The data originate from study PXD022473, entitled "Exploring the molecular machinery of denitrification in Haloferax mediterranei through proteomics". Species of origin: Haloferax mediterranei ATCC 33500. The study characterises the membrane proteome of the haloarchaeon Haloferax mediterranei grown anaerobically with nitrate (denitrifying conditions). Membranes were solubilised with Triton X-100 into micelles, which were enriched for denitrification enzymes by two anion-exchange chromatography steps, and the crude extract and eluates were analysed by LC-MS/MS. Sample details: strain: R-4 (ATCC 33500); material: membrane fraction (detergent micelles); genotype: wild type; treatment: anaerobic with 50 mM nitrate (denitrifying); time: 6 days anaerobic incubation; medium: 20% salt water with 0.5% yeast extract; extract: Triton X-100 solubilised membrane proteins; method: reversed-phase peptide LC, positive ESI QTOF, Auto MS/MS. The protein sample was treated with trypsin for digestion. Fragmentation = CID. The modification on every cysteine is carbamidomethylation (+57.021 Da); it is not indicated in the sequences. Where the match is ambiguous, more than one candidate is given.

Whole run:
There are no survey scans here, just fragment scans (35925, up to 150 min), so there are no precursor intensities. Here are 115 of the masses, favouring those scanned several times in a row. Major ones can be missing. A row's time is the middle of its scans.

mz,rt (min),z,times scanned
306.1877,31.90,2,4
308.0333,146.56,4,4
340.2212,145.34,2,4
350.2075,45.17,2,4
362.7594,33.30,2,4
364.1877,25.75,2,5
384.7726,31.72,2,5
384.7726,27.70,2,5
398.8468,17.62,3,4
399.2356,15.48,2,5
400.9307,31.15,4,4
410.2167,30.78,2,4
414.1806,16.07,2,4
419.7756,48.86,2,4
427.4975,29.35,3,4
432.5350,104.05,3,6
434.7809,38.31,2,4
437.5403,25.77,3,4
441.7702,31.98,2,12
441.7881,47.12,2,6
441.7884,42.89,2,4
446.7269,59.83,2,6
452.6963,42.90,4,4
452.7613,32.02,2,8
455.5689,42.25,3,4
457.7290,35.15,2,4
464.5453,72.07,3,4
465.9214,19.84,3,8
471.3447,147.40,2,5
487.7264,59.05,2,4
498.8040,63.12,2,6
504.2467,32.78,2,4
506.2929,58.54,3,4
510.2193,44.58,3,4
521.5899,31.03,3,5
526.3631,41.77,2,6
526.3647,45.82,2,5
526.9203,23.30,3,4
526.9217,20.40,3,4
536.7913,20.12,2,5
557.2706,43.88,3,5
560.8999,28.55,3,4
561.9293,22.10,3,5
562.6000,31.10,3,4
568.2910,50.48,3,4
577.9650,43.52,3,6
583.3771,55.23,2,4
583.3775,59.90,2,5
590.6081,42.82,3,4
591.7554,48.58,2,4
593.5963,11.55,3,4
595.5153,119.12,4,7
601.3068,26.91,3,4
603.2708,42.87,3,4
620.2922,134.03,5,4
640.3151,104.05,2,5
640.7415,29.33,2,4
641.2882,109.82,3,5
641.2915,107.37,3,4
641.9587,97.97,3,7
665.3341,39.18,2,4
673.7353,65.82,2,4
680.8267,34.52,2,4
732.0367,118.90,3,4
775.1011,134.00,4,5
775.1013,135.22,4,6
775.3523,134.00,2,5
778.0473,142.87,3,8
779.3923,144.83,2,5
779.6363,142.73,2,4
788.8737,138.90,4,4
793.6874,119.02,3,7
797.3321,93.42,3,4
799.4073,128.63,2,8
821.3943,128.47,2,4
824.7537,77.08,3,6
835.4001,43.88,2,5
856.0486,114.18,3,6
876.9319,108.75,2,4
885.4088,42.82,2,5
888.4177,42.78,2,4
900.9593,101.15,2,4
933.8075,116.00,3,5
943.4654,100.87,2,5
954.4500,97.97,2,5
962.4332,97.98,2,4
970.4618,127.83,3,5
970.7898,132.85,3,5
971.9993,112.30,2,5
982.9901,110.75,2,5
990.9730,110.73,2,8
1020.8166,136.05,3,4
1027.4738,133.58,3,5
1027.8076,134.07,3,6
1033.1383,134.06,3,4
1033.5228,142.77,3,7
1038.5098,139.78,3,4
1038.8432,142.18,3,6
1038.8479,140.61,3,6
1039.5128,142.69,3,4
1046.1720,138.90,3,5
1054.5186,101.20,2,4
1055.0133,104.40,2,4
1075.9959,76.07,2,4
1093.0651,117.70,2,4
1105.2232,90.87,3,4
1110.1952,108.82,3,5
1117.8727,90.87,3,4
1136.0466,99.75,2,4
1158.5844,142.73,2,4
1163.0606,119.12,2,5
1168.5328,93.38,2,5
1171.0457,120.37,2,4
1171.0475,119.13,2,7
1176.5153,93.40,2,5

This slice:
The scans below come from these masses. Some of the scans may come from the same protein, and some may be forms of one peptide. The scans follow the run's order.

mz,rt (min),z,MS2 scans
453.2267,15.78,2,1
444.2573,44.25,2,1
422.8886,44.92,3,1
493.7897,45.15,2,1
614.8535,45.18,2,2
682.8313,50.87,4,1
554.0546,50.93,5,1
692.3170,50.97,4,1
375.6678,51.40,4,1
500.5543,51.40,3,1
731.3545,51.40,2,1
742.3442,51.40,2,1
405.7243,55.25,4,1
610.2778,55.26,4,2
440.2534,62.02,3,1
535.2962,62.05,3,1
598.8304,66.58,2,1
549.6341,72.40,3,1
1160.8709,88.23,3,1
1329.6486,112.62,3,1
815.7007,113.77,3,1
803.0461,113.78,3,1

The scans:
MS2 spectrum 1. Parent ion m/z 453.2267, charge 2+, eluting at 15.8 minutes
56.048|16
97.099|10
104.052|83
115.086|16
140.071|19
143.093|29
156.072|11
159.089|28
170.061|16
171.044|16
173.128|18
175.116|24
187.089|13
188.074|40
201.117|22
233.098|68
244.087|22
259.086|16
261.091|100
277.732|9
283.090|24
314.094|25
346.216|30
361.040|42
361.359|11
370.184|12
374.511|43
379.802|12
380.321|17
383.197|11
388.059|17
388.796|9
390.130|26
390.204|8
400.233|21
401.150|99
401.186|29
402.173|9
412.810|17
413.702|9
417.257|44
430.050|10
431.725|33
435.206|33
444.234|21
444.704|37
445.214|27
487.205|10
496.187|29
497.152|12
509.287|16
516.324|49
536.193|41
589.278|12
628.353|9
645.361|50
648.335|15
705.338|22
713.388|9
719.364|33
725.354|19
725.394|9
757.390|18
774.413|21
Candidate: MEEVAK(+43.01)R
Confidence in the match: highly likely
Source protein: Serine protease (HFX_6076, I3RAE3)
Fragment assignments:
56.048|16 "?"
97.099|10 "?"
104.052|83 "imm M"
115.086|16 "?"
140.071|19 "?"
143.093|29 "?"
156.072|11 "?"
159.089|28 "?"
170.061|16 "?"
171.044|16 "?"
173.128|18 "?"
175.116|24 "y1"
187.089|13 "?"
188.074|40 "?"
201.117|22 "?"
233.098|68 "a2"
244.087|22 "?"
259.086|16 "?"
261.091|100 "b2"
277.732|9 "?"
283.090|24 "?"
314.094|25 "?"
346.216|30 "y2"
361.040|42 "?"
361.359|11 "?"
370.184|12 "?"
374.511|43 "?"
379.802|12 "?"
380.321|17 "?"
383.197|11 "?"
388.059|17 "?"
388.796|9 "?"
390.130|26 "b3"
390.204|8 "?"
400.233|21 "y3-NH3"
401.150|99 "?"
401.186|29 "?"
402.173|9 "?"
412.810|17 "?"
413.702|9 "?"
417.257|44 "y3"
430.050|10 "?"
431.725|33 "?"
435.206|33 "?"
444.234|21 "?"
444.704|37 "?"
445.214|27 "?"
487.205|10 "?"
496.187|29 "?"
497.152|12 "?"
509.287|16 "?"
516.324|49 "y4"
536.193|41 "?"
589.278|12 "?"
628.353|9 "y5-NH3"
645.361|50 "y5"
648.335|15 "?"
705.338|22 "?"
713.388|9 "?"
719.364|33 "?"
725.354|19 "?"
725.394|9 "?"
757.390|18 "y6-NH3"
774.413|21 "y6"

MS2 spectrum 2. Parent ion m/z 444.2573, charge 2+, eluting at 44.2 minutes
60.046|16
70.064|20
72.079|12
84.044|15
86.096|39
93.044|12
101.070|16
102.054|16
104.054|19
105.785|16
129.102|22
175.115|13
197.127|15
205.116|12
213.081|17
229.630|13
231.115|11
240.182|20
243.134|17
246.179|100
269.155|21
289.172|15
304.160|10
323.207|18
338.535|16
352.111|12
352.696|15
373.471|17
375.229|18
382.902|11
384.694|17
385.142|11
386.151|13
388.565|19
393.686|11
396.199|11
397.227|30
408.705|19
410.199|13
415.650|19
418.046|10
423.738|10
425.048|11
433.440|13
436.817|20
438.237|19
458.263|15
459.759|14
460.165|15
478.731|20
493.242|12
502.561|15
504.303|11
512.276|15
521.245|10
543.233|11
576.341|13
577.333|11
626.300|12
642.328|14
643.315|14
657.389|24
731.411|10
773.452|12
Candidate: MVAKPDVK
Confidence in the match: highly likely
Source protein: Serine protease (HFX_6076, I3RAE3)
Fragment assignments:
60.046|16 "?"
70.064|20 "imm P"
72.079|12 "imm V"
84.044|15 "?"
86.096|39 "?"
93.044|12 "?"
101.070|16 "?"
102.054|16 "?"
104.054|19 "imm M"
105.785|16 "?"
129.102|22 "y1-H2O"
175.115|13 "?"
197.127|15 "?"
205.116|12 "?"
213.081|17 "?"
229.630|13 "y4++"
231.115|11 "b2"
240.182|20 "?"
243.134|17 "?"
246.179|100 "y2"
269.155|21 "?"
289.172|15 "?"
304.160|10 "?"
323.207|18 "?"
338.535|16 "?"
352.111|12 "?"
352.696|15 "?"
373.471|17 "?"
375.229|18 "?"
382.902|11 "?"
384.694|17 "?"
385.142|11 "?"
386.151|13 "?"
388.565|19 "?"
393.686|11 "?"
396.199|11 "?"
397.227|30 "?"
408.705|19 "?"
410.199|13 "?"
415.650|19 "?"
418.046|10 "?"
423.738|10 "?"
425.048|11 "?"
433.440|13 "?"
436.817|20 "?"
438.237|19 "?"
458.263|15 "y4"
459.759|14 "?"
460.165|15 "?"
478.731|20 "?"
493.242|12 "?"
502.561|15 "?"
504.303|11 "?"
512.276|15 "?"
521.245|10 "?"
543.233|11 "?"
576.341|13 "?"
577.333|11 "?"
626.300|12 "?"
642.328|14 "b6"
643.315|14 "?"
657.389|24 "y6"
731.411|10 "?"
773.452|12 "?"

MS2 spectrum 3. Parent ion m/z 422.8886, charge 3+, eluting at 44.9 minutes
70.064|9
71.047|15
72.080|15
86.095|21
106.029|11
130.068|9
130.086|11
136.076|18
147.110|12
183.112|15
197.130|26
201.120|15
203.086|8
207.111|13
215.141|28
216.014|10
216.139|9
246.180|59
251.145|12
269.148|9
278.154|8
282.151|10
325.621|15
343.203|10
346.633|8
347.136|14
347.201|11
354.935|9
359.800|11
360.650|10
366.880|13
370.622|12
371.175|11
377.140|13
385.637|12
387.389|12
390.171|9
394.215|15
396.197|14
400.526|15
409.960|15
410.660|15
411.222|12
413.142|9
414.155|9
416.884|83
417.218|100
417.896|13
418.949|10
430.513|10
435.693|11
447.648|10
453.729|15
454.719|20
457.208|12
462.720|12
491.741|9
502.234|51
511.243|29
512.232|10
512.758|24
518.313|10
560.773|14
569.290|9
Candidate: none found

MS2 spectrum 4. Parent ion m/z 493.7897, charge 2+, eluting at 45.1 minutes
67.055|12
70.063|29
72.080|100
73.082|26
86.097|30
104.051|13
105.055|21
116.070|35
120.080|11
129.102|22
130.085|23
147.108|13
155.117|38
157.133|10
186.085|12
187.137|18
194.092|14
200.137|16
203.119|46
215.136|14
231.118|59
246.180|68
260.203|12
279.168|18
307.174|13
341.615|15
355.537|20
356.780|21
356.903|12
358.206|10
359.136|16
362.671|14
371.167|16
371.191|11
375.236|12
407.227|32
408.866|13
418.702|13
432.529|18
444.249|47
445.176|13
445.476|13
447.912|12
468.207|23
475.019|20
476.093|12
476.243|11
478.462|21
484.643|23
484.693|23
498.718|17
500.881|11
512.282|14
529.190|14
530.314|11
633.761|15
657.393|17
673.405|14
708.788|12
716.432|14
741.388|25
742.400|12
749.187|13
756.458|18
Against scan 2, this peptide measures about 99.06 Da heavier. The peaks in common include scan 2's y2 and y6. Shifted by that mass: scan 2's b6 to 741.388 (b7 here).
Candidate: VMVAKPDVK
Confidence in the match: highly likely
Source protein: Serine protease (HFX_6076, I3RAE3)
Fragment assignments:
67.055|12 "?"
70.063|29 "imm P"
72.080|100 "imm V"
73.082|26 "?"
86.097|30 "?"
104.051|13 "imm M"
105.055|21 "?"
116.070|35 "?"
120.080|11 "?"
129.102|22 "y1-H2O"
130.085|23 "y1-NH3"
147.108|13 "?"
155.117|38 "?"
157.133|10 "?"
186.085|12 "?"
187.137|18 "?"
194.092|14 "?"
200.137|16 "?"
203.119|46 "a2"
215.136|14 "?"
231.118|59 "b2"
246.180|68 "y2"
260.203|12 "?"
279.168|18 "?"
307.174|13 "?"
341.615|15 "?"
355.537|20 "?"
356.780|21 "?"
356.903|12 "?"
358.206|10 "?"
359.136|16 "?"
362.671|14 "?"
371.167|16 "?"
371.191|11 "?"
375.236|12 "?"
407.227|32 "?"
408.866|13 "?"
418.702|13 "?"
432.529|18 "?"
444.249|47 "y8++"
445.176|13 "?"
445.476|13 "?"
447.912|12 "?"
468.207|23 "?"
475.019|20 "?"
476.093|12 "?"
476.243|11 "?"
478.462|21 "?"
484.643|23 "?"
484.693|23 "?"
498.718|17 "?"
500.881|11 "?"
512.282|14 "b5-NH3"
529.190|14 "?"
530.314|11 "?"
633.761|15 "?"
657.393|17 "y6"
673.405|14 "?"
708.788|12 "?"
716.432|14 "?"
741.388|25 "b7"
742.400|12 "?"
749.187|13 "?"
756.458|18 "y7"

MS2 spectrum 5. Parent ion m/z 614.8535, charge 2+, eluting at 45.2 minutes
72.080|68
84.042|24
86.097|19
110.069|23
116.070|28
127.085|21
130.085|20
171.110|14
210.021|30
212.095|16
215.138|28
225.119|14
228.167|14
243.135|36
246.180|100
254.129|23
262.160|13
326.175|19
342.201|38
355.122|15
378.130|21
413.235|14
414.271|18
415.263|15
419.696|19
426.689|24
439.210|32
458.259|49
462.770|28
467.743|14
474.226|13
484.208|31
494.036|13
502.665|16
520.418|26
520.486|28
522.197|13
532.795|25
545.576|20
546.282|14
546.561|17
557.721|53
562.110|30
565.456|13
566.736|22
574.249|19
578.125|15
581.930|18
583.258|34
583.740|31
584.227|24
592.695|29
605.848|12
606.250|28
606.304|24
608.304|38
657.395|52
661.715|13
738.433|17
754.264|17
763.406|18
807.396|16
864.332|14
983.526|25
Against scan 4, the neutral mass is about 242.13 Da heavier. Recurring here: that scan's y2 and y6. Shifted by that mass: that scan's b7 to 983.526 (b9 here).
Candidate: ELVMVAKPDVK
Confidence in the match: highly likely
Source protein: Serine protease (HFX_6076, I3RAE3)
Fragment assignments:
72.080|68 "imm V"
84.042|24 "?"
86.097|19 "imm L/I"
110.069|23 "?"
116.070|28 "?"
127.085|21 "?"
130.085|20 "y1-NH3"
171.110|14 "?"
210.021|30 "?"
212.095|16 "?"
215.138|28 "a2"
225.119|14 "b2-H2O"
228.167|14 "?"
243.135|36 "b2"
246.180|100 "y2"
254.129|23 "?"
262.160|13 "?"
326.175|19 "?"
342.201|38 "b3"
355.122|15 "?"
378.130|21 "?"
413.235|14 "?"
414.271|18 "?"
415.263|15 "?"
419.696|19 "?"
426.689|24 "?"
439.210|32 "?"
458.259|49 "y4"
462.770|28 "?"
467.743|14 "?"
474.226|13 "?"
484.208|31 "?"
494.036|13 "?"
502.665|16 "?"
520.418|26 "?"
520.486|28 "?"
522.197|13 "?"
532.795|25 "b10-H2O++"
545.576|20 "?"
546.282|14 "?"
546.561|17 "?"
557.721|53 "?"
562.110|30 "?"
565.456|13 "?"
566.736|22 "?"
574.249|19 "?"
578.125|15 "?"
581.930|18 "?"
583.258|34 "?"
583.740|31 "?"
584.227|24 "?"
592.695|29 "?"
605.848|12 "p-H2O++"
606.250|28 "?"
606.304|24 "?"
608.304|38 "?"
657.395|52 "y6"
661.715|13 "?"
738.433|17 "?"
754.264|17 "?"
763.406|18 "?"
807.396|16 "?"
864.332|14 "?"
983.526|25 "b9"

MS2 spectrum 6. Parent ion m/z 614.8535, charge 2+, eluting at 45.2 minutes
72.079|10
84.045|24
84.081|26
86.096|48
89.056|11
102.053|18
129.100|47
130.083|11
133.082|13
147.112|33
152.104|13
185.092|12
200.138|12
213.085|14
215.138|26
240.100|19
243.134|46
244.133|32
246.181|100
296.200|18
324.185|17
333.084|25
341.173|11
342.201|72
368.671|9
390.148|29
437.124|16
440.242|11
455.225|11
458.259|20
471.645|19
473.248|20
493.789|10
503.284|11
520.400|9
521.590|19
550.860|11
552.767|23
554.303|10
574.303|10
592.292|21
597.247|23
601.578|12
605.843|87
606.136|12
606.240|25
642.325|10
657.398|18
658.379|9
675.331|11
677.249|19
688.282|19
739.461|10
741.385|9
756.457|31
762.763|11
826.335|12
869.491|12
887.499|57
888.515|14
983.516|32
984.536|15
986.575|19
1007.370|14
The same precursor as scan 5 and at about the same time. Recurring here: scan 5's b2, b3, b9, y2, y4 and y6.
Candidate: ELVMVAKPDVK
Confidence in the match: almost certain
Source protein: Serine protease (HFX_6076, I3RAE3)
Fragment assignments:
72.079|10 "imm V"
84.045|24 "imm E-H2O"
84.081|26 "imm K-NH3"
86.096|48 "imm L/I"
89.056|11 "?"
102.053|18 "?"
129.100|47 "y1-H2O"
130.083|11 "?"
133.082|13 "?"
147.112|33 "y1"
152.104|13 "?"
185.092|12 "int. PD-CO"
200.138|12 "int. AK"
213.085|14 "int. PD"
215.138|26 "a2"
240.100|19 "?"
243.134|46 "b2"
244.133|32 "?"
246.181|100 "y2"
296.200|18 "?"
324.185|17 "b3-H2O"
333.084|25 "?"
341.173|11 "?"
342.201|72 "b3"
368.671|9 "?"
390.148|29 "?"
437.124|16 "?"
440.242|11 "y4-H2O"
455.225|11 "b4-H2O"
458.259|20 "y4"
471.645|19 "?"
473.248|20 "b4"
493.789|10 "y9++"
503.284|11 "?"
520.400|9 "?"
521.590|19 "?"
550.860|11 "?"
552.767|23 "?"
554.303|10 "b5-H2O"
574.303|10 "?"
592.292|21 "?"
597.247|23 "?"
601.578|12 "?"
605.843|87 "p-H2O++"
606.136|12 "?"
606.240|25 "?"
642.325|10 "?"
657.398|18 "y6"
658.379|9 "?"
675.331|11 "?"
677.249|19 "?"
688.282|19 "?"
739.461|10 "?"
741.385|9 "?"
756.457|31 "y7"
762.763|11 "?"
826.335|12 "?"
869.491|12 "y8-H2O"
887.499|57 "y8"
888.515|14 "?"
983.516|32 "b9"
984.536|15 "?"
986.575|19 "y9"
1007.370|14 "?"

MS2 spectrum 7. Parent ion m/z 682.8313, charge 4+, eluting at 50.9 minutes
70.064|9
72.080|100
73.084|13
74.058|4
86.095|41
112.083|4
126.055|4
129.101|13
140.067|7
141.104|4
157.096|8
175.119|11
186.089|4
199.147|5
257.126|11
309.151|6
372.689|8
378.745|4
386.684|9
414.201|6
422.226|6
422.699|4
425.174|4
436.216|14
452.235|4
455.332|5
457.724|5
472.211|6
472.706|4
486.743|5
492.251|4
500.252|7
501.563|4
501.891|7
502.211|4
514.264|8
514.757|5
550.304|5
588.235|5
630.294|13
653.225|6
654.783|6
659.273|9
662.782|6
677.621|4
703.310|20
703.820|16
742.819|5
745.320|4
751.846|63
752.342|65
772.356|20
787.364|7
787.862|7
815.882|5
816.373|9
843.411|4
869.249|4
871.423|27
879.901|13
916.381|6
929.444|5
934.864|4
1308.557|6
Candidate: GDRDSGAIVVGAGAPPPGTHGNDWGPDR
Confidence in the match: almost certain
Source protein: Serine protease (HFX_6076, I3RAE3)
Fragment assignments:
70.064|9 "imm P"
72.080|100 "imm V"
73.084|13 "imm V isotope"
74.058|4 "?"
86.095|41 "imm L/I"
112.083|4 "?"
126.055|4 "?"
129.101|13 "int. VG-CO"
140.067|7 "?"
141.104|4 "?"
157.096|8 "int. VG"
175.119|11 "y1"
186.089|4 "int. GAG"
199.147|5 "?"
257.126|11 "int. GAGA"
309.151|6 "?"
372.689|8 "?"
378.745|4 "?"
386.684|9 "b8++"
414.201|6 "?"
422.226|6 "?"
422.699|4 "?"
425.174|4 "?"
436.216|14 "b9++"
452.235|4 "?"
455.332|5 "?"
457.724|5 "?"
472.211|6 "?"
472.706|4 "?"
486.743|5 "?"
492.251|4 "?"
500.252|7 "?"
501.563|4 "y14+++"
501.891|7 "?"
502.211|4 "?"
514.264|8 "b11++"
514.757|5 "?"
550.304|5 "?"
588.235|5 "b6"
630.294|13 "y5"
653.225|6 "?"
654.783|6 "y12++"
659.273|9 "b7"
662.782|6 "?"
677.621|4 "?"
703.310|20 "y13++"
703.820|16 "?"
742.819|5 "?"
745.320|4 "y6"
751.846|63 "y14++"
752.342|65 "y14++ isotope"
772.356|20 "b8"
787.364|7 "y15++"
787.862|7 "y15++ isotope"
815.882|5 "y16++"
816.373|9 "?"
843.411|4 "?"
869.249|4 "?"
871.423|27 "b9"
879.901|13 "y18++"
916.381|6 "y8"
929.444|5 "y19++"
934.864|4 "?"
1308.557|6 "y12"

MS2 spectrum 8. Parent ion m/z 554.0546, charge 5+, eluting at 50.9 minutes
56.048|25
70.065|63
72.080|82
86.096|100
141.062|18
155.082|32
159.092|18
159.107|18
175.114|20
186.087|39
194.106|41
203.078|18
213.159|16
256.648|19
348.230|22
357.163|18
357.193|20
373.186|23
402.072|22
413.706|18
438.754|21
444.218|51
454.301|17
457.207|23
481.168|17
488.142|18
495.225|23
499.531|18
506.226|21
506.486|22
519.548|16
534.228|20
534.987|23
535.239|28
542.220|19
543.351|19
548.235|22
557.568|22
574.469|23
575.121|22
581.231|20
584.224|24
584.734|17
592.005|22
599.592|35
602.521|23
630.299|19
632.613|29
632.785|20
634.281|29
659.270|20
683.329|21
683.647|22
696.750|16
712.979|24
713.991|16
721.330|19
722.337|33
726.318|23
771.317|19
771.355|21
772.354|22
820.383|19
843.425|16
Candidate: unknown

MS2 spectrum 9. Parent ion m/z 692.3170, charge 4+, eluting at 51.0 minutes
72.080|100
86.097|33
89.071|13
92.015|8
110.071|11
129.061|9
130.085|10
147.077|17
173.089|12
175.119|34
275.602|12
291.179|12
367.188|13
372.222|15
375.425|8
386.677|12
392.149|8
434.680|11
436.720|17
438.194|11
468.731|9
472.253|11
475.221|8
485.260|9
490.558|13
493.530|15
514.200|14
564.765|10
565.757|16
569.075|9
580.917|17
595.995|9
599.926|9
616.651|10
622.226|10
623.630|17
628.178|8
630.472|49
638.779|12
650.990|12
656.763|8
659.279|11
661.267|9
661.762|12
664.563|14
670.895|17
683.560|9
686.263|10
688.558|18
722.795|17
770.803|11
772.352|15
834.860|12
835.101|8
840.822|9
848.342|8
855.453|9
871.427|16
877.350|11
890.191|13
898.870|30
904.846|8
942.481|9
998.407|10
Candidate: GDRDSGAIVVGAGAPPPGTHGNDWGPDR with a potassium ion in place of a proton (+37.956 Da); the site is not settled
Confidence in the match: about even
Source protein: Serine protease (HFX_6076, I3RAE3), if the peptide is right
Fragment assignments:
72.080|100 "imm V"
86.097|33 "imm L/I"
89.071|13 "?"
92.015|8 "?"
110.071|11 "imm H"
129.061|9 "?"
130.085|10 "?"
147.077|17 "?"
173.089|12 "?"
175.119|34 "y1"
275.602|12 "?"
291.179|12 "?"
367.188|13 "?"
372.222|15 "?"
375.425|8 "?"
386.677|12 "b8++"
392.149|8 "y6++"
434.680|11 "?"
436.720|17 "?"
438.194|11 "?"
468.731|9 "?"
472.253|11 "?"
475.221|8 "?"
485.260|9 "?"
490.558|13 "?"
493.530|15 "?"
514.200|14 "?"
564.765|10 "?"
565.757|16 "?"
569.075|9 "?"
580.917|17 "?"
595.995|9 "?"
599.926|9 "?"
616.651|10 "?"
622.226|10 "?"
623.630|17 "?"
628.178|8 "?"
630.472|49 "?"
638.779|12 "?"
650.990|12 "?"
656.763|8 "?"
659.279|11 "b7"
661.267|9 "?"
661.762|12 "?"
664.563|14 "?"
670.895|17 "?"
683.560|9 "?"
686.263|10 "?"
688.558|18 "?"
722.795|17 "?"
770.803|11 "?"
772.352|15 "b8"
834.860|12 "y16++"
835.101|8 "?"
840.822|9 "?"
848.342|8 "?"
855.453|9 "?"
871.427|16 "b9"
877.350|11 "?"
890.191|13 "?"
898.870|30 "y18++"
904.846|8 "?"
942.481|9 "?"
998.407|10 "?"

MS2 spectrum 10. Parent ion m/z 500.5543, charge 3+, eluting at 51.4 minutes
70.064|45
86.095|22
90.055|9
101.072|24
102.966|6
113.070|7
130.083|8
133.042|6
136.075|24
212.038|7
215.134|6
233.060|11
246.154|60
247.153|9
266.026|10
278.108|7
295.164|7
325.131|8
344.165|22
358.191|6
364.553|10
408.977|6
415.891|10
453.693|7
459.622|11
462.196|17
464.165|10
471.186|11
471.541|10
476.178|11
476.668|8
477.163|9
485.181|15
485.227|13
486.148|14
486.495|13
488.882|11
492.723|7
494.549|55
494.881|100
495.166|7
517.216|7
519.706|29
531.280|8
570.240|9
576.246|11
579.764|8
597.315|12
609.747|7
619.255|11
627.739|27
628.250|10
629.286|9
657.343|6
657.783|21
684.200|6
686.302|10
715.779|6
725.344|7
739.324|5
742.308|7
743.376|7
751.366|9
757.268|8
Candidate: QGYLDAAPDGIDAR with a calcium ion in place of two protons (+37.947 Da); the site is not settled
Confidence in the match: highly likely
Source protein: Serine protease (HFX_6076, I3RAE3)
Fragment assignments:
70.064|45 "imm P"
86.095|22 "imm L/I"
90.055|9 "?"
101.072|24 "a1"
102.966|6 "?"
113.070|7 "?"
130.083|8 "?"
133.042|6 "?"
136.075|24 "imm Y"
212.038|7 "?"
215.134|6 "?"
233.060|11 "?"
246.154|60 "y2"
247.153|9 "?"
266.026|10 "?"
278.108|7 "?"
295.164|7 "?"
325.131|8 "?"
344.165|22 "?"
358.191|6 "?"
364.553|10 "?"
408.977|6 "?"
415.891|10 "?"
453.693|7 "?"
459.622|11 "?"
462.196|17 "?"
464.165|10 "?"
471.186|11 "?"
471.541|10 "?"
476.178|11 "?"
476.668|8 "?"
477.163|9 "?"
485.181|15 "?"
485.227|13 "?"
486.148|14 "?"
486.495|13 "?"
488.882|11 "?"
492.723|7 "?"
494.549|55 "p-H2O+++"
494.881|100 "p-NH3+++"
495.166|7 "?"
517.216|7 "?"
519.706|29 "y10++"
531.280|8 "y5"
570.240|9 "?"
576.246|11 "y11++"
579.764|8 "?"
597.315|12 "?"
609.747|7 "?"
619.255|11 "?"
627.739|27 "?"
628.250|10 "?"
629.286|9 "y6-NH3"
657.343|6 "?"
657.783|21 "y12++"
684.200|6 "?"
686.302|10 "y13++"
715.779|6 "?"
725.344|7 "y7-H2O"
739.324|5 "?"
742.308|7 "?"
743.376|7 "y7"
751.366|9 "?"
757.268|8 "b7"

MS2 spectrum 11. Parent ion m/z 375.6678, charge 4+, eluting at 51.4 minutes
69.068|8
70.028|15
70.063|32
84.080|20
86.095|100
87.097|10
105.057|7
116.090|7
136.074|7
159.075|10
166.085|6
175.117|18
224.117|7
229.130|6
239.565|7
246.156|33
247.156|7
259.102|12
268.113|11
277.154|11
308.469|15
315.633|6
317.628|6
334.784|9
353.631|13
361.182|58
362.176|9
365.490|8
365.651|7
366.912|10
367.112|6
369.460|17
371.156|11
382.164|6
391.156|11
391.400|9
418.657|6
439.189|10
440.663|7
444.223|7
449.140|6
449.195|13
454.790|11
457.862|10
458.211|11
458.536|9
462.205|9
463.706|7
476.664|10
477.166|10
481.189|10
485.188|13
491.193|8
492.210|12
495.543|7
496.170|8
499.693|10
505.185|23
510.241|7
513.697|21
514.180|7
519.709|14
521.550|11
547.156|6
Candidate: QGYLDAAPDGIDAR plus a calcium ion in place of two protons (+37.947 Da), site not determined
Confidence in the match: about even
Source protein: Serine protease (HFX_6076, I3RAE3), if the peptide is right
Fragment assignments:
69.068|8 "?"
70.028|15 "?"
70.063|32 "imm P"
84.080|20 "?"
86.095|100 "imm L/I"
87.097|10 "imm L/I isotope"
105.057|7 "?"
116.090|7 "?"
136.074|7 "imm Y"
159.075|10 "?"
166.085|6 "?"
175.117|18 "y1"
224.117|7 "?"
229.130|6 "y2-NH3"
239.565|7 "?"
246.156|33 "y2"
247.156|7 "?"
259.102|12 "?"
268.113|11 "?"
277.154|11 "?"
308.469|15 "?"
315.633|6 "?"
317.628|6 "?"
334.784|9 "?"
353.631|13 "?"
361.182|58 "y3"
362.176|9 "?"
365.490|8 "?"
365.651|7 "?"
366.912|10 "?"
367.112|6 "?"
369.460|17 "?"
371.156|11 "?"
382.164|6 "?"
391.156|11 "y7++"
391.400|9 "?"
418.657|6 "?"
439.189|10 "?"
440.663|7 "?"
444.223|7 "b4-H2O"
449.140|6 "?"
449.195|13 "?"
454.790|11 "?"
457.862|10 "?"
458.211|11 "?"
458.536|9 "?"
462.205|9 "y9++"
463.706|7 "?"
476.664|10 "?"
477.166|10 "?"
481.189|10 "?"
485.188|13 "?"
491.193|8 "?"
492.210|12 "?"
495.543|7 "?"
496.170|8 "?"
499.693|10 "?"
505.185|23 "?"
510.241|7 "?"
513.697|21 "?"
514.180|7 "?"
519.709|14 "y10++"
521.550|11 "?"
547.156|6 "?"

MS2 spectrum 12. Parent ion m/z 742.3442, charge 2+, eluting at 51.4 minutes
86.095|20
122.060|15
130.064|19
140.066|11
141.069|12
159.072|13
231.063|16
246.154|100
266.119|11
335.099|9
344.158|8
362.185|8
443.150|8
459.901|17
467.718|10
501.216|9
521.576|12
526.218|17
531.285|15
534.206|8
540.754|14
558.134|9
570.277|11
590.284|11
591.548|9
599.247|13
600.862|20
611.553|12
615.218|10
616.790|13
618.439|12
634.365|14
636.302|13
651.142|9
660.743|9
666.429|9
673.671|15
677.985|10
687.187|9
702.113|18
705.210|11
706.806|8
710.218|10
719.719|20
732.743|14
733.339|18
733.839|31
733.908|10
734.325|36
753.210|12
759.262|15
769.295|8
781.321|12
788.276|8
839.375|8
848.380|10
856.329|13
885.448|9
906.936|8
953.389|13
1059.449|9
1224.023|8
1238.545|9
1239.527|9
Candidate: unidentified

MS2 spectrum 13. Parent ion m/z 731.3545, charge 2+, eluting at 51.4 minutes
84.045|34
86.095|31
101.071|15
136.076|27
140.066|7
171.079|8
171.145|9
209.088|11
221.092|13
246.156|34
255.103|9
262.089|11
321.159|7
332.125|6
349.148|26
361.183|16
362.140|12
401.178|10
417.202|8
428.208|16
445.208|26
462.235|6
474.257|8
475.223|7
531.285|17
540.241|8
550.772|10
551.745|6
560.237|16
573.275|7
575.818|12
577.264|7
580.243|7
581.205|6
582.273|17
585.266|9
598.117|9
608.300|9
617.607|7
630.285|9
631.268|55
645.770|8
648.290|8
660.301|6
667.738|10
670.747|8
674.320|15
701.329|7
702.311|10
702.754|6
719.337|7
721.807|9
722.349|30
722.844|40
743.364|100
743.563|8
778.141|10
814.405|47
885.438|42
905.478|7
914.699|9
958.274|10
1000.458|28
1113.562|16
Compared with scan 10, the neutral mass is about 37.95 Da lighter. Shared peaks include scan 10's y2, y5 and y7. Shifted by that mass: scan 10's b7 to 719.337.
Candidate: QGYLDAAPDGIDAR
Confidence in the match: almost certain
Source protein: Serine protease (HFX_6076, I3RAE3)
Fragment assignments:
84.045|34 "imm Q-NH3"
86.095|31 "imm L/I"
101.071|15 "a1"
136.076|27 "imm Y"
140.066|7 "?"
171.079|8 "?"
171.145|9 "?"
209.088|11 "?"
221.092|13 "int. GY"
246.156|34 "y2"
255.103|9 "?"
262.089|11 "?"
321.159|7 "a3"
332.125|6 "b3-NH3"
349.148|26 "b3"
361.183|16 "y3"
362.140|12 "?"
401.178|10 "?"
417.202|8 "?"
428.208|16 "?"
445.208|26 "b4-NH3"
462.235|6 "b4"
474.257|8 "?"
475.223|7 "?"
531.285|17 "y5"
540.241|8 "?"
550.772|10 "?"
551.745|6 "?"
560.237|16 "b5-NH3"
573.275|7 "?"
575.818|12 "?"
577.264|7 "b5"
580.243|7 "?"
581.205|6 "?"
582.273|17 "?"
585.266|9 "?"
598.117|9 "?"
608.300|9 "?"
617.607|7 "?"
630.285|9 "b6-H2O"
631.268|55 "b6-NH3"
645.770|8 "?"
648.290|8 "b6"
660.301|6 "?"
667.738|10 "?"
670.747|8 "?"
674.320|15 "?"
701.329|7 "b7-H2O"
702.311|10 "b7-NH3"
702.754|6 "?"
719.337|7 "b7"
721.807|9 "?"
722.349|30 "p-H2O++"
722.844|40 "p-NH3++"
743.364|100 "y7"
743.563|8 "?"
778.141|10 "?"
814.405|47 "y8"
885.438|42 "y9"
905.478|7 "?"
914.699|9 "?"
958.274|10 "?"
1000.458|28 "y10"
1113.562|16 "y11"

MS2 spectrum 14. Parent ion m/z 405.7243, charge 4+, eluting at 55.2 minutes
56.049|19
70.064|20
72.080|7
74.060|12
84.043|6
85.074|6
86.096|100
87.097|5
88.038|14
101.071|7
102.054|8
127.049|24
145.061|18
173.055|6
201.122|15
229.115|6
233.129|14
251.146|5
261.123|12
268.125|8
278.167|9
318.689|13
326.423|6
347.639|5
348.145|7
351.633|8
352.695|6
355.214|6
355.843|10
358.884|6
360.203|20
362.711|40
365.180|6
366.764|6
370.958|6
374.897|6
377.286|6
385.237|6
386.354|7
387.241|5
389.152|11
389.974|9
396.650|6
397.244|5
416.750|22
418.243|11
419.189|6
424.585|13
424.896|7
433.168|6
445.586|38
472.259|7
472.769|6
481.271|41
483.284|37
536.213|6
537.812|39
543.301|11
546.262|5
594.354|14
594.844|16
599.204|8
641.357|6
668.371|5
Candidate: GDIM(+15.99)LLEIHRPGPR
Confidence in the match: almost certain
Source protein: Serine protease (HFX_6076, I3RAE3)
Fragment assignments:
56.049|19 "?"
70.064|20 "imm P"
72.080|7 "?"
74.060|12 "?"
84.043|6 "?"
85.074|6 "?"
86.096|100 "imm L/I"
87.097|5 "imm L/I isotope"
88.038|14 "?"
101.071|7 "?"
102.054|8 "imm E"
127.049|24 "?"
145.061|18 "a2"
173.055|6 "b2"
201.122|15 "?"
229.115|6 "?"
233.129|14 "?"
251.146|5 "?"
261.123|12 "?"
268.125|8 "b3-H2O"
278.167|9 "y7+++"
318.689|13 "?"
326.423|6 "?"
347.639|5 "?"
348.145|7 "?"
351.633|8 "?"
352.695|6 "?"
355.214|6 "?"
355.843|10 "?"
358.884|6 "y9+++"
360.203|20 "y6++"
362.711|40 "y12++++"
365.180|6 "?"
366.764|6 "?"
370.958|6 "?"
374.897|6 "?"
377.286|6 "?"
385.237|6 "?"
386.354|7 "?"
387.241|5 "?"
389.152|11 "?"
389.974|9 "?"
396.650|6 "?"
397.244|5 "?"
416.750|22 "y7++"
418.243|11 "?"
419.189|6 "?"
424.585|13 "?"
424.896|7 "?"
433.168|6 "b4"
445.586|38 "y11+++"
472.259|7 "y8-H2O++"
472.769|6 "?"
481.271|41 "y8++"
483.284|37 "y12+++"
536.213|6 "?"
537.812|39 "y9++"
543.301|11 "?"
546.262|5 "b5"
594.354|14 "y10++"
594.844|16 "?"
599.204|8 "?"
641.357|6 "?"
668.371|5 "?"

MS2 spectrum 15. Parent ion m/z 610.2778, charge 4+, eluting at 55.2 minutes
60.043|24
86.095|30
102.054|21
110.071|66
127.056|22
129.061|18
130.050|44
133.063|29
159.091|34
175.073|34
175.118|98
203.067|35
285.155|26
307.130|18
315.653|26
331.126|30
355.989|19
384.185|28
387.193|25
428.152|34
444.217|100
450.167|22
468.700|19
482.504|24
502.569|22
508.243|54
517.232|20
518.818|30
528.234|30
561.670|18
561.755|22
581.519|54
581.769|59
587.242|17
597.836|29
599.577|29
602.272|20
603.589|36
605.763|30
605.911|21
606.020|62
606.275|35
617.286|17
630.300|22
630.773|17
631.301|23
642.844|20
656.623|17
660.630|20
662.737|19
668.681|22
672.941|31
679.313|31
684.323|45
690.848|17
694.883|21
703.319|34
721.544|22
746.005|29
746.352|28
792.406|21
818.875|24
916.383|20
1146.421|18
Candidate: no confident match

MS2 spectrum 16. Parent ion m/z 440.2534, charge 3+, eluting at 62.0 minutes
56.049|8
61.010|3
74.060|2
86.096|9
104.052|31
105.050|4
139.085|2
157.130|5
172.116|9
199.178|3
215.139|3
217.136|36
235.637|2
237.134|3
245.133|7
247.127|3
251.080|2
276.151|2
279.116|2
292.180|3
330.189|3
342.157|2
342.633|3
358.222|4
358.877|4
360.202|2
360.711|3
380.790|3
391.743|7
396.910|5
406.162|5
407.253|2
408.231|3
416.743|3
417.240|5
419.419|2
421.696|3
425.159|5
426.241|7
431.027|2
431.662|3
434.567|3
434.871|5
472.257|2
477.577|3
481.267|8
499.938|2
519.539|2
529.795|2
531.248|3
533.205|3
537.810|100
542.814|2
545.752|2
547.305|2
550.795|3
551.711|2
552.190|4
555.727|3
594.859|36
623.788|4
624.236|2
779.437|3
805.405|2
Against scan 14, this peptide measures about 301.13 Da lighter. The peaks in common include that scan's y6++, y7++, y8++, y9++ and y9+++. Moved by the same mass: scan 14's b5 to 245.133 (b2 here).
Candidate: MLLEIHRPGPR
Confidence in the match: highly likely
Source protein: Serine protease (HFX_6076, I3RAE3)
Fragment assignments:
56.049|8 "?"
61.010|3 "?"
74.060|2 "?"
86.096|9 "imm L/I"
104.052|31 "imm M"
105.050|4 "?"
139.085|2 "?"
157.130|5 "?"
172.116|9 "?"
199.178|3 "?"
215.139|3 "?"
217.136|36 "a2"
235.637|2 "?"
237.134|3 "?"
245.133|7 "b2"
247.127|3 "?"
251.080|2 "?"
276.151|2 "?"
279.116|2 "?"
292.180|3 "?"
330.189|3 "?"
342.157|2 "?"
342.633|3 "?"
358.222|4 "b3"
358.877|4 "y9+++"
360.202|2 "y6++"
360.711|3 "?"
380.790|3 "?"
391.743|7 "?"
396.910|5 "?"
406.162|5 "?"
407.253|2 "?"
408.231|3 "y7-NH3++"
416.743|3 "y7++"
417.240|5 "?"
419.419|2 "?"
421.696|3 "?"
425.159|5 "?"
426.241|7 "y4"
431.027|2 "?"
431.662|3 "?"
434.567|3 "p-NH3+++"
434.871|5 "?"
472.257|2 "y8-H2O++"
477.577|3 "?"
481.267|8 "y8++"
499.938|2 "?"
519.539|2 "?"
529.795|2 "?"
531.248|3 "?"
533.205|3 "?"
537.810|100 "y9++"
542.814|2 "?"
545.752|2 "?"
547.305|2 "?"
550.795|3 "?"
551.711|2 "?"
552.190|4 "?"
555.727|3 "?"
594.859|36 "?"
623.788|4 "?"
624.236|2 "?"
779.437|3 "?"
805.405|2 "?"

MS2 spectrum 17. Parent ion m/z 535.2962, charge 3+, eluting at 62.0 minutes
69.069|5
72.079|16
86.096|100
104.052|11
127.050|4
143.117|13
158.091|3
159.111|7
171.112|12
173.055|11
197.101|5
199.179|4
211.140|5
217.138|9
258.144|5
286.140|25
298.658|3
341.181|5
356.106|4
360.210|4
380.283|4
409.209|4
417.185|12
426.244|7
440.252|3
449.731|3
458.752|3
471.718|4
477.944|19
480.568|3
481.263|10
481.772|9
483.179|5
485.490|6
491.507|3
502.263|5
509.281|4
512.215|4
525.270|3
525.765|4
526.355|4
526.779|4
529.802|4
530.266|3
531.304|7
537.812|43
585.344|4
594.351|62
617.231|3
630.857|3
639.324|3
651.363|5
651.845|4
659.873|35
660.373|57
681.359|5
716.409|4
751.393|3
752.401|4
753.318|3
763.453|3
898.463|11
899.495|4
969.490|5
Relative to scan 14, this peptide measures about 16.00 Da lighter. Recurring here: scan 14's b2, y6++, y8++, y9++ and y10++. Shifted by that mass, divided by the ion's charge: scan 14's b5 to 530.266, y11+++ to 440.252, y12+++ to 477.944.
Candidate: GDIMLLEIHRPGPR
Confidence in the match: almost certain
Source protein: Serine protease (HFX_6076, I3RAE3)
Fragment assignments:
69.069|5 "?"
72.079|16 "?"
86.096|100 "imm L/I"
104.052|11 "imm M"
127.050|4 "?"
143.117|13 "?"
158.091|3 "y1-NH3"
159.111|7 "?"
171.112|12 "?"
173.055|11 "b2"
197.101|5 "?"
199.179|4 "?"
211.140|5 "?"
217.138|9 "?"
258.144|5 "a3"
286.140|25 "b3"
298.658|3 "?"
341.181|5 "?"
356.106|4 "?"
360.210|4 "y6++"
380.283|4 "?"
409.209|4 "?"
417.185|12 "b4"
426.244|7 "y4"
440.252|3 "y11+++"
449.731|3 "?"
458.752|3 "?"
471.718|4 "?"
477.944|19 "y12+++"
480.568|3 "?"
481.263|10 "y8++"
481.772|9 "?"
483.179|5 "?"
485.490|6 "?"
491.507|3 "?"
502.263|5 "?"
509.281|4 "?"
512.215|4 "?"
525.270|3 "?"
525.765|4 "?"
526.355|4 "?"
526.779|4 "?"
529.802|4 "?"
530.266|3 "b5"
531.304|7 "?"
537.812|43 "y9++"
585.344|4 "y10-H2O++"
594.351|62 "y10++"
617.231|3 "?"
630.857|3 "?"
639.324|3 "?"
651.363|5 "y11-NH3++"
651.845|4 "?"
659.873|35 "y11++"
660.373|57 "y11++ isotope"
681.359|5 "?"
716.409|4 "y12++"
751.393|3 "?"
752.401|4 "?"
753.318|3 "?"
763.453|3 "?"
898.463|11 "?"
899.495|4 "?"
969.490|5 "?"

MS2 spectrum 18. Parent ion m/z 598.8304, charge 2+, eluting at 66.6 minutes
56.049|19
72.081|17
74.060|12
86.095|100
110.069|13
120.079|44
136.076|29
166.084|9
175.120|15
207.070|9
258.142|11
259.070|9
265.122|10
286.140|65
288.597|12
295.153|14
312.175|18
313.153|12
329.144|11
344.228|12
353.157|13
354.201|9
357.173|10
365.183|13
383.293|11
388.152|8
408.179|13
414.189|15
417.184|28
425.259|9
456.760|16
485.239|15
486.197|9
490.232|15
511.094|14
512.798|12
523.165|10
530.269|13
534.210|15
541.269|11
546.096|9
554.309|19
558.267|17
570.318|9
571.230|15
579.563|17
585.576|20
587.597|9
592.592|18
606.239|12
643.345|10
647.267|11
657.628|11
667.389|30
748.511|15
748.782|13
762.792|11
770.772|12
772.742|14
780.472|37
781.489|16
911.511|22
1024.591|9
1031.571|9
Relative to scan 17, this peptide measures about 407.22 Da lighter. Recurring here: scan 17's b3, b4 and b5. Shifted by that mass, divided by the ion's charge: that scan's y12++ to 512.798 (y8++ here).
Candidate: GDIMLLEIHR
Confidence in the match: almost certain
Source protein: Serine protease (HFX_6076, I3RAE3)
Fragment assignments:
56.049|19 "?"
72.081|17 "?"
74.060|12 "?"
86.095|100 "imm L/I"
110.069|13 "imm H"
120.079|44 "?"
136.076|29 "?"
166.084|9 "?"
175.120|15 "y1"
207.070|9 "?"
258.142|11 "a3"
259.070|9 "?"
265.122|10 "?"
286.140|65 "b3"
288.597|12 "?"
295.153|14 "y2-NH3"
312.175|18 "y2"
313.153|12 "?"
329.144|11 "?"
344.228|12 "?"
353.157|13 "?"
354.201|9 "?"
357.173|10 "?"
365.183|13 "?"
383.293|11 "?"
388.152|8 "?"
408.179|13 "?"
414.189|15 "?"
417.184|28 "b4"
425.259|9 "y3"
456.760|16 "?"
485.239|15 "?"
486.197|9 "?"
490.232|15 "?"
511.094|14 "?"
512.798|12 "y8++"
523.165|10 "?"
530.269|13 "b5"
534.210|15 "?"
541.269|11 "?"
546.096|9 "?"
554.309|19 "y4"
558.267|17 "?"
570.318|9 "y9++"
571.230|15 "?"
579.563|17 "?"
585.576|20 "?"
587.597|9 "?"
592.592|18 "?"
606.239|12 "?"
643.345|10 "b6"
647.267|11 "?"
657.628|11 "?"
667.389|30 "y5"
748.511|15 "?"
748.782|13 "?"
762.792|11 "?"
770.772|12 "?"
772.742|14 "?"
780.472|37 "y6"
781.489|16 "?"
911.511|22 "y7"
1024.591|9 "y8"
1031.571|9 "?"

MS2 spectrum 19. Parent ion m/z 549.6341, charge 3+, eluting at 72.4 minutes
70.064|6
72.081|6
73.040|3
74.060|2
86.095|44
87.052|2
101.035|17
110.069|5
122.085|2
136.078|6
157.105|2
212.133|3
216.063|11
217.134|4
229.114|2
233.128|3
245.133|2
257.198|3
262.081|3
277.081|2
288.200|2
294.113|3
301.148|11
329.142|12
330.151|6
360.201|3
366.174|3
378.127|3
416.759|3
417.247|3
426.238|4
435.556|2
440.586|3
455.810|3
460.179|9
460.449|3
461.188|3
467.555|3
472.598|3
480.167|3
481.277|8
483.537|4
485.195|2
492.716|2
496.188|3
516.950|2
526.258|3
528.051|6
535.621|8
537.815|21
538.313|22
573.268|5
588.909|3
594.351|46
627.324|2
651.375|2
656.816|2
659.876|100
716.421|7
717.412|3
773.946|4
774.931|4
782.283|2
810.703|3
Compared with scan 17, the neutral mass is about 43.01 Da heavier. The peaks in common include scan 17's y4, y6++, y9++, y10++, y11++ and y12++. Moved by the same mass: that scan's b2 to 216.063, b5 to 573.268.
Candidate: (+43.01)-GDIMLLEIHRPGPR
Confidence in the match: highly likely
Source protein: Serine protease (HFX_6076, I3RAE3)
Fragment assignments:
70.064|6 "imm P"
72.081|6 "?"
73.040|3 "a1"
74.060|2 "?"
86.095|44 "imm L/I"
87.052|2 "?"
101.035|17 "b1"
110.069|5 "imm H"
122.085|2 "?"
136.078|6 "?"
157.105|2 "?"
212.133|3 "?"
216.063|11 "b2"
217.134|4 "?"
229.114|2 "?"
233.128|3 "?"
245.133|2 "int. IM"
257.198|3 "?"
262.081|3 "?"
277.081|2 "?"
288.200|2 "?"
294.113|3 "?"
301.148|11 "a3"
329.142|12 "b3"
330.151|6 "?"
360.201|3 "y6++"
366.174|3 "?"
378.127|3 "?"
416.759|3 "?"
417.247|3 "?"
426.238|4 "y4"
435.556|2 "?"
440.586|3 "?"
455.810|3 "?"
460.179|9 "b4"
460.449|3 "?"
461.188|3 "?"
467.555|3 "?"
472.598|3 "?"
480.167|3 "?"
481.277|8 "y8++"
483.537|4 "?"
485.195|2 "?"
492.716|2 "?"
496.188|3 "?"
516.950|2 "?"
526.258|3 "?"
528.051|6 "?"
535.621|8 "?"
537.815|21 "y9++"
538.313|22 "y9++ isotope"
573.268|5 "b5"
588.909|3 "?"
594.351|46 "y10++"
627.324|2 "?"
651.375|2 "?"
656.816|2 "?"
659.876|100 "y11++"
716.421|7 "y12++"
717.412|3 "?"
773.946|4 "?"
774.931|4 "?"
782.283|2 "?"
810.703|3 "?"

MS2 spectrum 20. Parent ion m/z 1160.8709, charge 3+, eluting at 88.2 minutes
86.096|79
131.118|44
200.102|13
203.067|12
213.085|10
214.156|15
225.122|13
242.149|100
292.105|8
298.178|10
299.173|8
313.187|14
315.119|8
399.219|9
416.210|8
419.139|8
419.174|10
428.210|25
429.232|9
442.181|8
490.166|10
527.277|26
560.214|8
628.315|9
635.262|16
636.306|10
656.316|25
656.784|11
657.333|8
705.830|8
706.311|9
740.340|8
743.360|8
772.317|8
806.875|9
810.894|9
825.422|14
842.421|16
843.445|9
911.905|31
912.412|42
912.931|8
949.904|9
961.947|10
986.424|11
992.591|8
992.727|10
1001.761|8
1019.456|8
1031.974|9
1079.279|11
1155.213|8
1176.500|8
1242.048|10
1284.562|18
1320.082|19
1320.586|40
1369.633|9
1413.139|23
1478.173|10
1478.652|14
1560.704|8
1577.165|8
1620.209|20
Candidate: LQADVESVASESDLDVPDLSVYYNVHTDEDR
Confidence in the match: highly likely
Source protein: Serine protease (HFX_6076, I3RAE3)
Fragment assignments:
86.096|79 "imm L/I"
131.118|44 "?"
200.102|13 "int. QA"
203.067|12 "?"
213.085|10 "int. PD"
214.156|15 "a2"
225.122|13 "b2-NH3"
242.149|100 "b2"
292.105|8 "?"
298.178|10 "?"
299.173|8 "?"
313.187|14 "b3"
315.119|8 "?"
399.219|9 "?"
416.210|8 "?"
419.139|8 "int. SESD"
419.174|10 "?"
428.210|25 "b4"
429.232|9 "?"
442.181|8 "?"
490.166|10 "?"
527.277|26 "b5"
560.214|8 "?"
628.315|9 "?"
635.262|16 "y5"
636.306|10 "?"
656.316|25 "b6"
656.784|11 "?"
657.333|8 "?"
705.830|8 "y11++"
706.311|9 "?"
740.340|8 "y12-H2O++"
743.360|8 "b7"
772.317|8 "y6"
806.875|9 "?"
810.894|9 "?"
825.422|14 "?"
842.421|16 "b8"
843.445|9 "?"
911.905|31 "y15++"
912.412|42 "y15++ isotope"
912.931|8 "?"
949.904|9 "?"
961.947|10 "?"
986.424|11 "?"
992.591|8 "?"
992.727|10 "?"
1001.761|8 "?"
1019.456|8 "?"
1031.974|9 "?"
1079.279|11 "?"
1155.213|8 "p-NH3+++"
1176.500|8 "?"
1242.048|10 "?"
1284.562|18 "y22++"
1320.082|19 "y23++"
1320.586|40 "y23++ isotope"
1369.633|9 "y24++"
1413.139|23 "y25++"
1478.173|10 "?"
1478.652|14 "?"
1560.704|8 "?"
1577.165|8 "?"
1620.209|20 "y29++"

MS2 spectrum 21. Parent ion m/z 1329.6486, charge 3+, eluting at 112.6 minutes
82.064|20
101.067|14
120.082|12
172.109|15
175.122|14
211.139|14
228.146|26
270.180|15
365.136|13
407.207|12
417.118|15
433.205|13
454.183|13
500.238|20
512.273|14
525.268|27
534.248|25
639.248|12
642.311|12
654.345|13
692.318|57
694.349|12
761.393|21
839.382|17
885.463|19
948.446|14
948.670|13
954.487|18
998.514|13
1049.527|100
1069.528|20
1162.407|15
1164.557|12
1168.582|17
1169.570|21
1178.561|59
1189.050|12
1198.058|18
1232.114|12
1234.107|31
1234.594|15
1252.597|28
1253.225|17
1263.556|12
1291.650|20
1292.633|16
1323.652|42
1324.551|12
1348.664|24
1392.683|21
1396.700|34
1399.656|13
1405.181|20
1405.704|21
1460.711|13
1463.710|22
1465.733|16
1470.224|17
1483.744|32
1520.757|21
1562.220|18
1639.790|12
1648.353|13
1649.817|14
Candidate: ARPEGLTSAADVDISPLSDVLDDEGATIEPLFGTTEER
Confidence in the match: almost certain
Source protein: Serine protease (HFX_6076, I3RAE3)
Fragment assignments:
82.064|20 "?"
101.067|14 "?"
120.082|12 "imm F"
172.109|15 "?"
175.122|14 "y1"
211.139|14 "?"
228.146|26 "b2"
270.180|15 "?"
365.136|13 "?"
407.207|12 "?"
417.118|15 "?"
433.205|13 "y3"
454.183|13 "?"
500.238|20 "?"
512.273|14 "int. PLSDV"
525.268|27 "y9++"
534.248|25 "y4"
639.248|12 "?"
642.311|12 "b13++"
654.345|13 "?"
692.318|57 "y6"
694.349|12 "?"
761.393|21 "?"
839.382|17 "y7"
885.463|19 "?"
948.446|14 "?"
948.670|13 "?"
954.487|18 "b10"
998.514|13 "?"
1049.527|100 "y9"
1069.528|20 "b11"
1162.407|15 "?"
1164.557|12 "?"
1168.582|17 "b12"
1169.570|21 "b23++"
1178.561|59 "y10"
1189.050|12 "?"
1198.058|18 "?"
1232.114|12 "?"
1234.107|31 "b24++"
1234.594|15 "?"
1252.597|28 "y23++"
1253.225|17 "?"
1263.556|12 "?"
1291.650|20 "y11"
1292.633|16 "?"
1323.652|42 "p-H2O+++"
1324.551|12 "?"
1348.664|24 "b27++"
1392.683|21 "y12"
1396.700|34 "b14"
1399.656|13 "?"
1405.181|20 "b28++"
1405.704|21 "?"
1460.711|13 "b29-H2O++"
1463.710|22 "y13"
1465.733|16 "b15-H2O"
1470.224|17 "?"
1483.744|32 "b15"
1520.757|21 "y14"
1562.220|18 "?"
1639.790|12 "b32-NH3++"
1648.353|13 "?"
1649.817|14 "y15"

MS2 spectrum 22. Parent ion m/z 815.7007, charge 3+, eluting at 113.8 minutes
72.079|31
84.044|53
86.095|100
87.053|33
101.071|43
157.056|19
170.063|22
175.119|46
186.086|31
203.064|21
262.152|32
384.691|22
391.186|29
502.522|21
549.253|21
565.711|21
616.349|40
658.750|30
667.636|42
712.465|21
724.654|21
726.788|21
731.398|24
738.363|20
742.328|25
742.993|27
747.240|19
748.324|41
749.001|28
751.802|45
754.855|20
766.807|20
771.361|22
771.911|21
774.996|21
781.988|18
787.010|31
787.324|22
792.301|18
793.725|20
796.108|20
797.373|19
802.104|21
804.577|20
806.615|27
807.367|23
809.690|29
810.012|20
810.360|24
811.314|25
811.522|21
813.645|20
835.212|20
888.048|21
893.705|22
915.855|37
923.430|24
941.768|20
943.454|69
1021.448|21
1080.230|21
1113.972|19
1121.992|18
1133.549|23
Candidate: no peptide assigned

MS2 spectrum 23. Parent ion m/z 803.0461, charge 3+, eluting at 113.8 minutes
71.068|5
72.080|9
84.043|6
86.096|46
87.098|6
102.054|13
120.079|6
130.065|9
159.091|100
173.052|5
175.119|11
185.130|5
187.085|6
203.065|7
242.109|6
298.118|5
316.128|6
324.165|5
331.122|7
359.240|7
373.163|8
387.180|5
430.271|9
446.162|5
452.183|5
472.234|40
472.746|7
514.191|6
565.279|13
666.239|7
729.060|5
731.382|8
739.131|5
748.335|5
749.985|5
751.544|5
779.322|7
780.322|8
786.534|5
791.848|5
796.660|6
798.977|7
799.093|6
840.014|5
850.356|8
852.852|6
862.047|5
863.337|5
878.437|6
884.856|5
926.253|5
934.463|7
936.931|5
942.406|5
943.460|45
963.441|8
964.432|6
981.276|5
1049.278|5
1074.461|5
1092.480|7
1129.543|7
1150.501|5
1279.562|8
Candidate: SDQDGYIAIEWWPDDWAAIR
Confidence in the match: highly likely
Source protein: Serine protease (HFX_6076, I3RAE3)
Fragment assignments:
71.068|5 "?"
72.080|9 "?"
84.043|6 "imm E-H2O"
86.096|46 "imm L/I"
87.098|6 "?"
102.054|13 "imm E"
120.079|6 "?"
130.065|9 "?"
159.091|100 "imm W"
173.052|5 "?"
175.119|11 "y1"
185.130|5 "int. IA"
187.085|6 "?"
203.065|7 "b2"
242.109|6 "?"
298.118|5 "int. EW-H2O"
316.128|6 "int. EW"
324.165|5 "?"
331.122|7 "b3"
359.240|7 "y3"
373.163|8 "int. WW"
387.180|5 "?"
430.271|9 "y4"
446.162|5 "?"
452.183|5 "?"
472.234|40 "y8++"
472.746|7 "?"
514.191|6 "int. WPDD"
565.279|13 "y9++"
666.239|7 "b6"
729.060|5 "?"
731.382|8 "y6"
739.131|5 "?"
748.335|5 "?"
749.985|5 "?"
751.544|5 "?"
779.322|7 "b7"
780.322|8 "?"
786.534|5 "?"
791.848|5 "?"
796.660|6 "?"
798.977|7 "?"
799.093|6 "?"
840.014|5 "?"
850.356|8 "b8"
852.852|6 "?"
862.047|5 "?"
863.337|5 "?"
878.437|6 "?"
884.856|5 "?"
926.253|5 "?"
934.463|7 "?"
936.931|5 "?"
942.406|5 "?"
943.460|45 "y8"
963.441|8 "b9"
964.432|6 "?"
981.276|5 "?"
1049.278|5 "?"
1074.461|5 "b10-H2O"
1092.480|7 "b10"
1129.543|7 "y9"
1150.501|5 "?"
1279.562|8 "?"

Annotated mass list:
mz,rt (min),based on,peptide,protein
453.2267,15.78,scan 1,MEEVAK(+43.01)R,Serine protease (I3RAE3)
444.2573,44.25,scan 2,MVAKPDVK,Serine protease (I3RAE3)
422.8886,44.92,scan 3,no label,-
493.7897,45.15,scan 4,VMVAKPDVK,Serine protease (I3RAE3)
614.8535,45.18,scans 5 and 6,ELVMVAKPDVK,Serine protease (I3RAE3)
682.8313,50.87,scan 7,GDRDSGAIVVGAGAPPPGTHGNDWGPDR,Serine protease (I3RAE3)
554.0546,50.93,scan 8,no label,-
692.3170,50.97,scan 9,"GDRDSGAIVVGAGAPPPGTHGNDWGPDR and a potassium ion in place of a proton (+37.956 Da), position not fixed by the fragments (only a guess)","Serine protease (I3RAE3), if the peptide is right"
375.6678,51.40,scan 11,QGYLDAAPDGIDAR with a calcium ion in place of two protons (+37.947 Da) (unlocalised) (only a guess),"Serine protease (I3RAE3), if the peptide is right"
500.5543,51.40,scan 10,"QGYLDAAPDGIDAR plus a calcium ion in place of two protons (+37.947 Da), site not determined",Serine protease (I3RAE3)
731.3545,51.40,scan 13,QGYLDAAPDGIDAR,Serine protease (I3RAE3)
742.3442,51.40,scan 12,no label,-
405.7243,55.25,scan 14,GDIM(+15.99)LLEIHRPGPR,Serine protease (I3RAE3)
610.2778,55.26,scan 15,no label,-
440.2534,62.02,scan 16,MLLEIHRPGPR,Serine protease (I3RAE3)
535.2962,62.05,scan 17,GDIMLLEIHRPGPR,Serine protease (I3RAE3)
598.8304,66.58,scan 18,GDIMLLEIHR,Serine protease (I3RAE3)
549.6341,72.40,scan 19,(+43.01)-GDIMLLEIHRPGPR,Serine protease (I3RAE3)
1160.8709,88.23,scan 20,LQADVESVASESDLDVPDLSVYYNVHTDEDR,Serine protease (I3RAE3)
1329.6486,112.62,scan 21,ARPEGLTSAADVDISPLSDVLDDEGATIEPLFGTTEER,Serine protease (I3RAE3)
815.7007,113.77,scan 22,no label,-
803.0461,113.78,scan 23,SDQDGYIAIEWWPDDWAAIR,Serine protease (I3RAE3)

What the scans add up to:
- Scans 1, 2, 4, 5, 6, 7, 10, 13, 14, 16, 17, 18, 19, 20, 21 and 23: 12 peptides of Serine protease (HFX_6076, I3RAE3). These scans cover residues 16-26, 29-104, 155-168, 264-277, 284-303 and 346-373 of its 576 residues. Scans 9 and 11 may belong here too.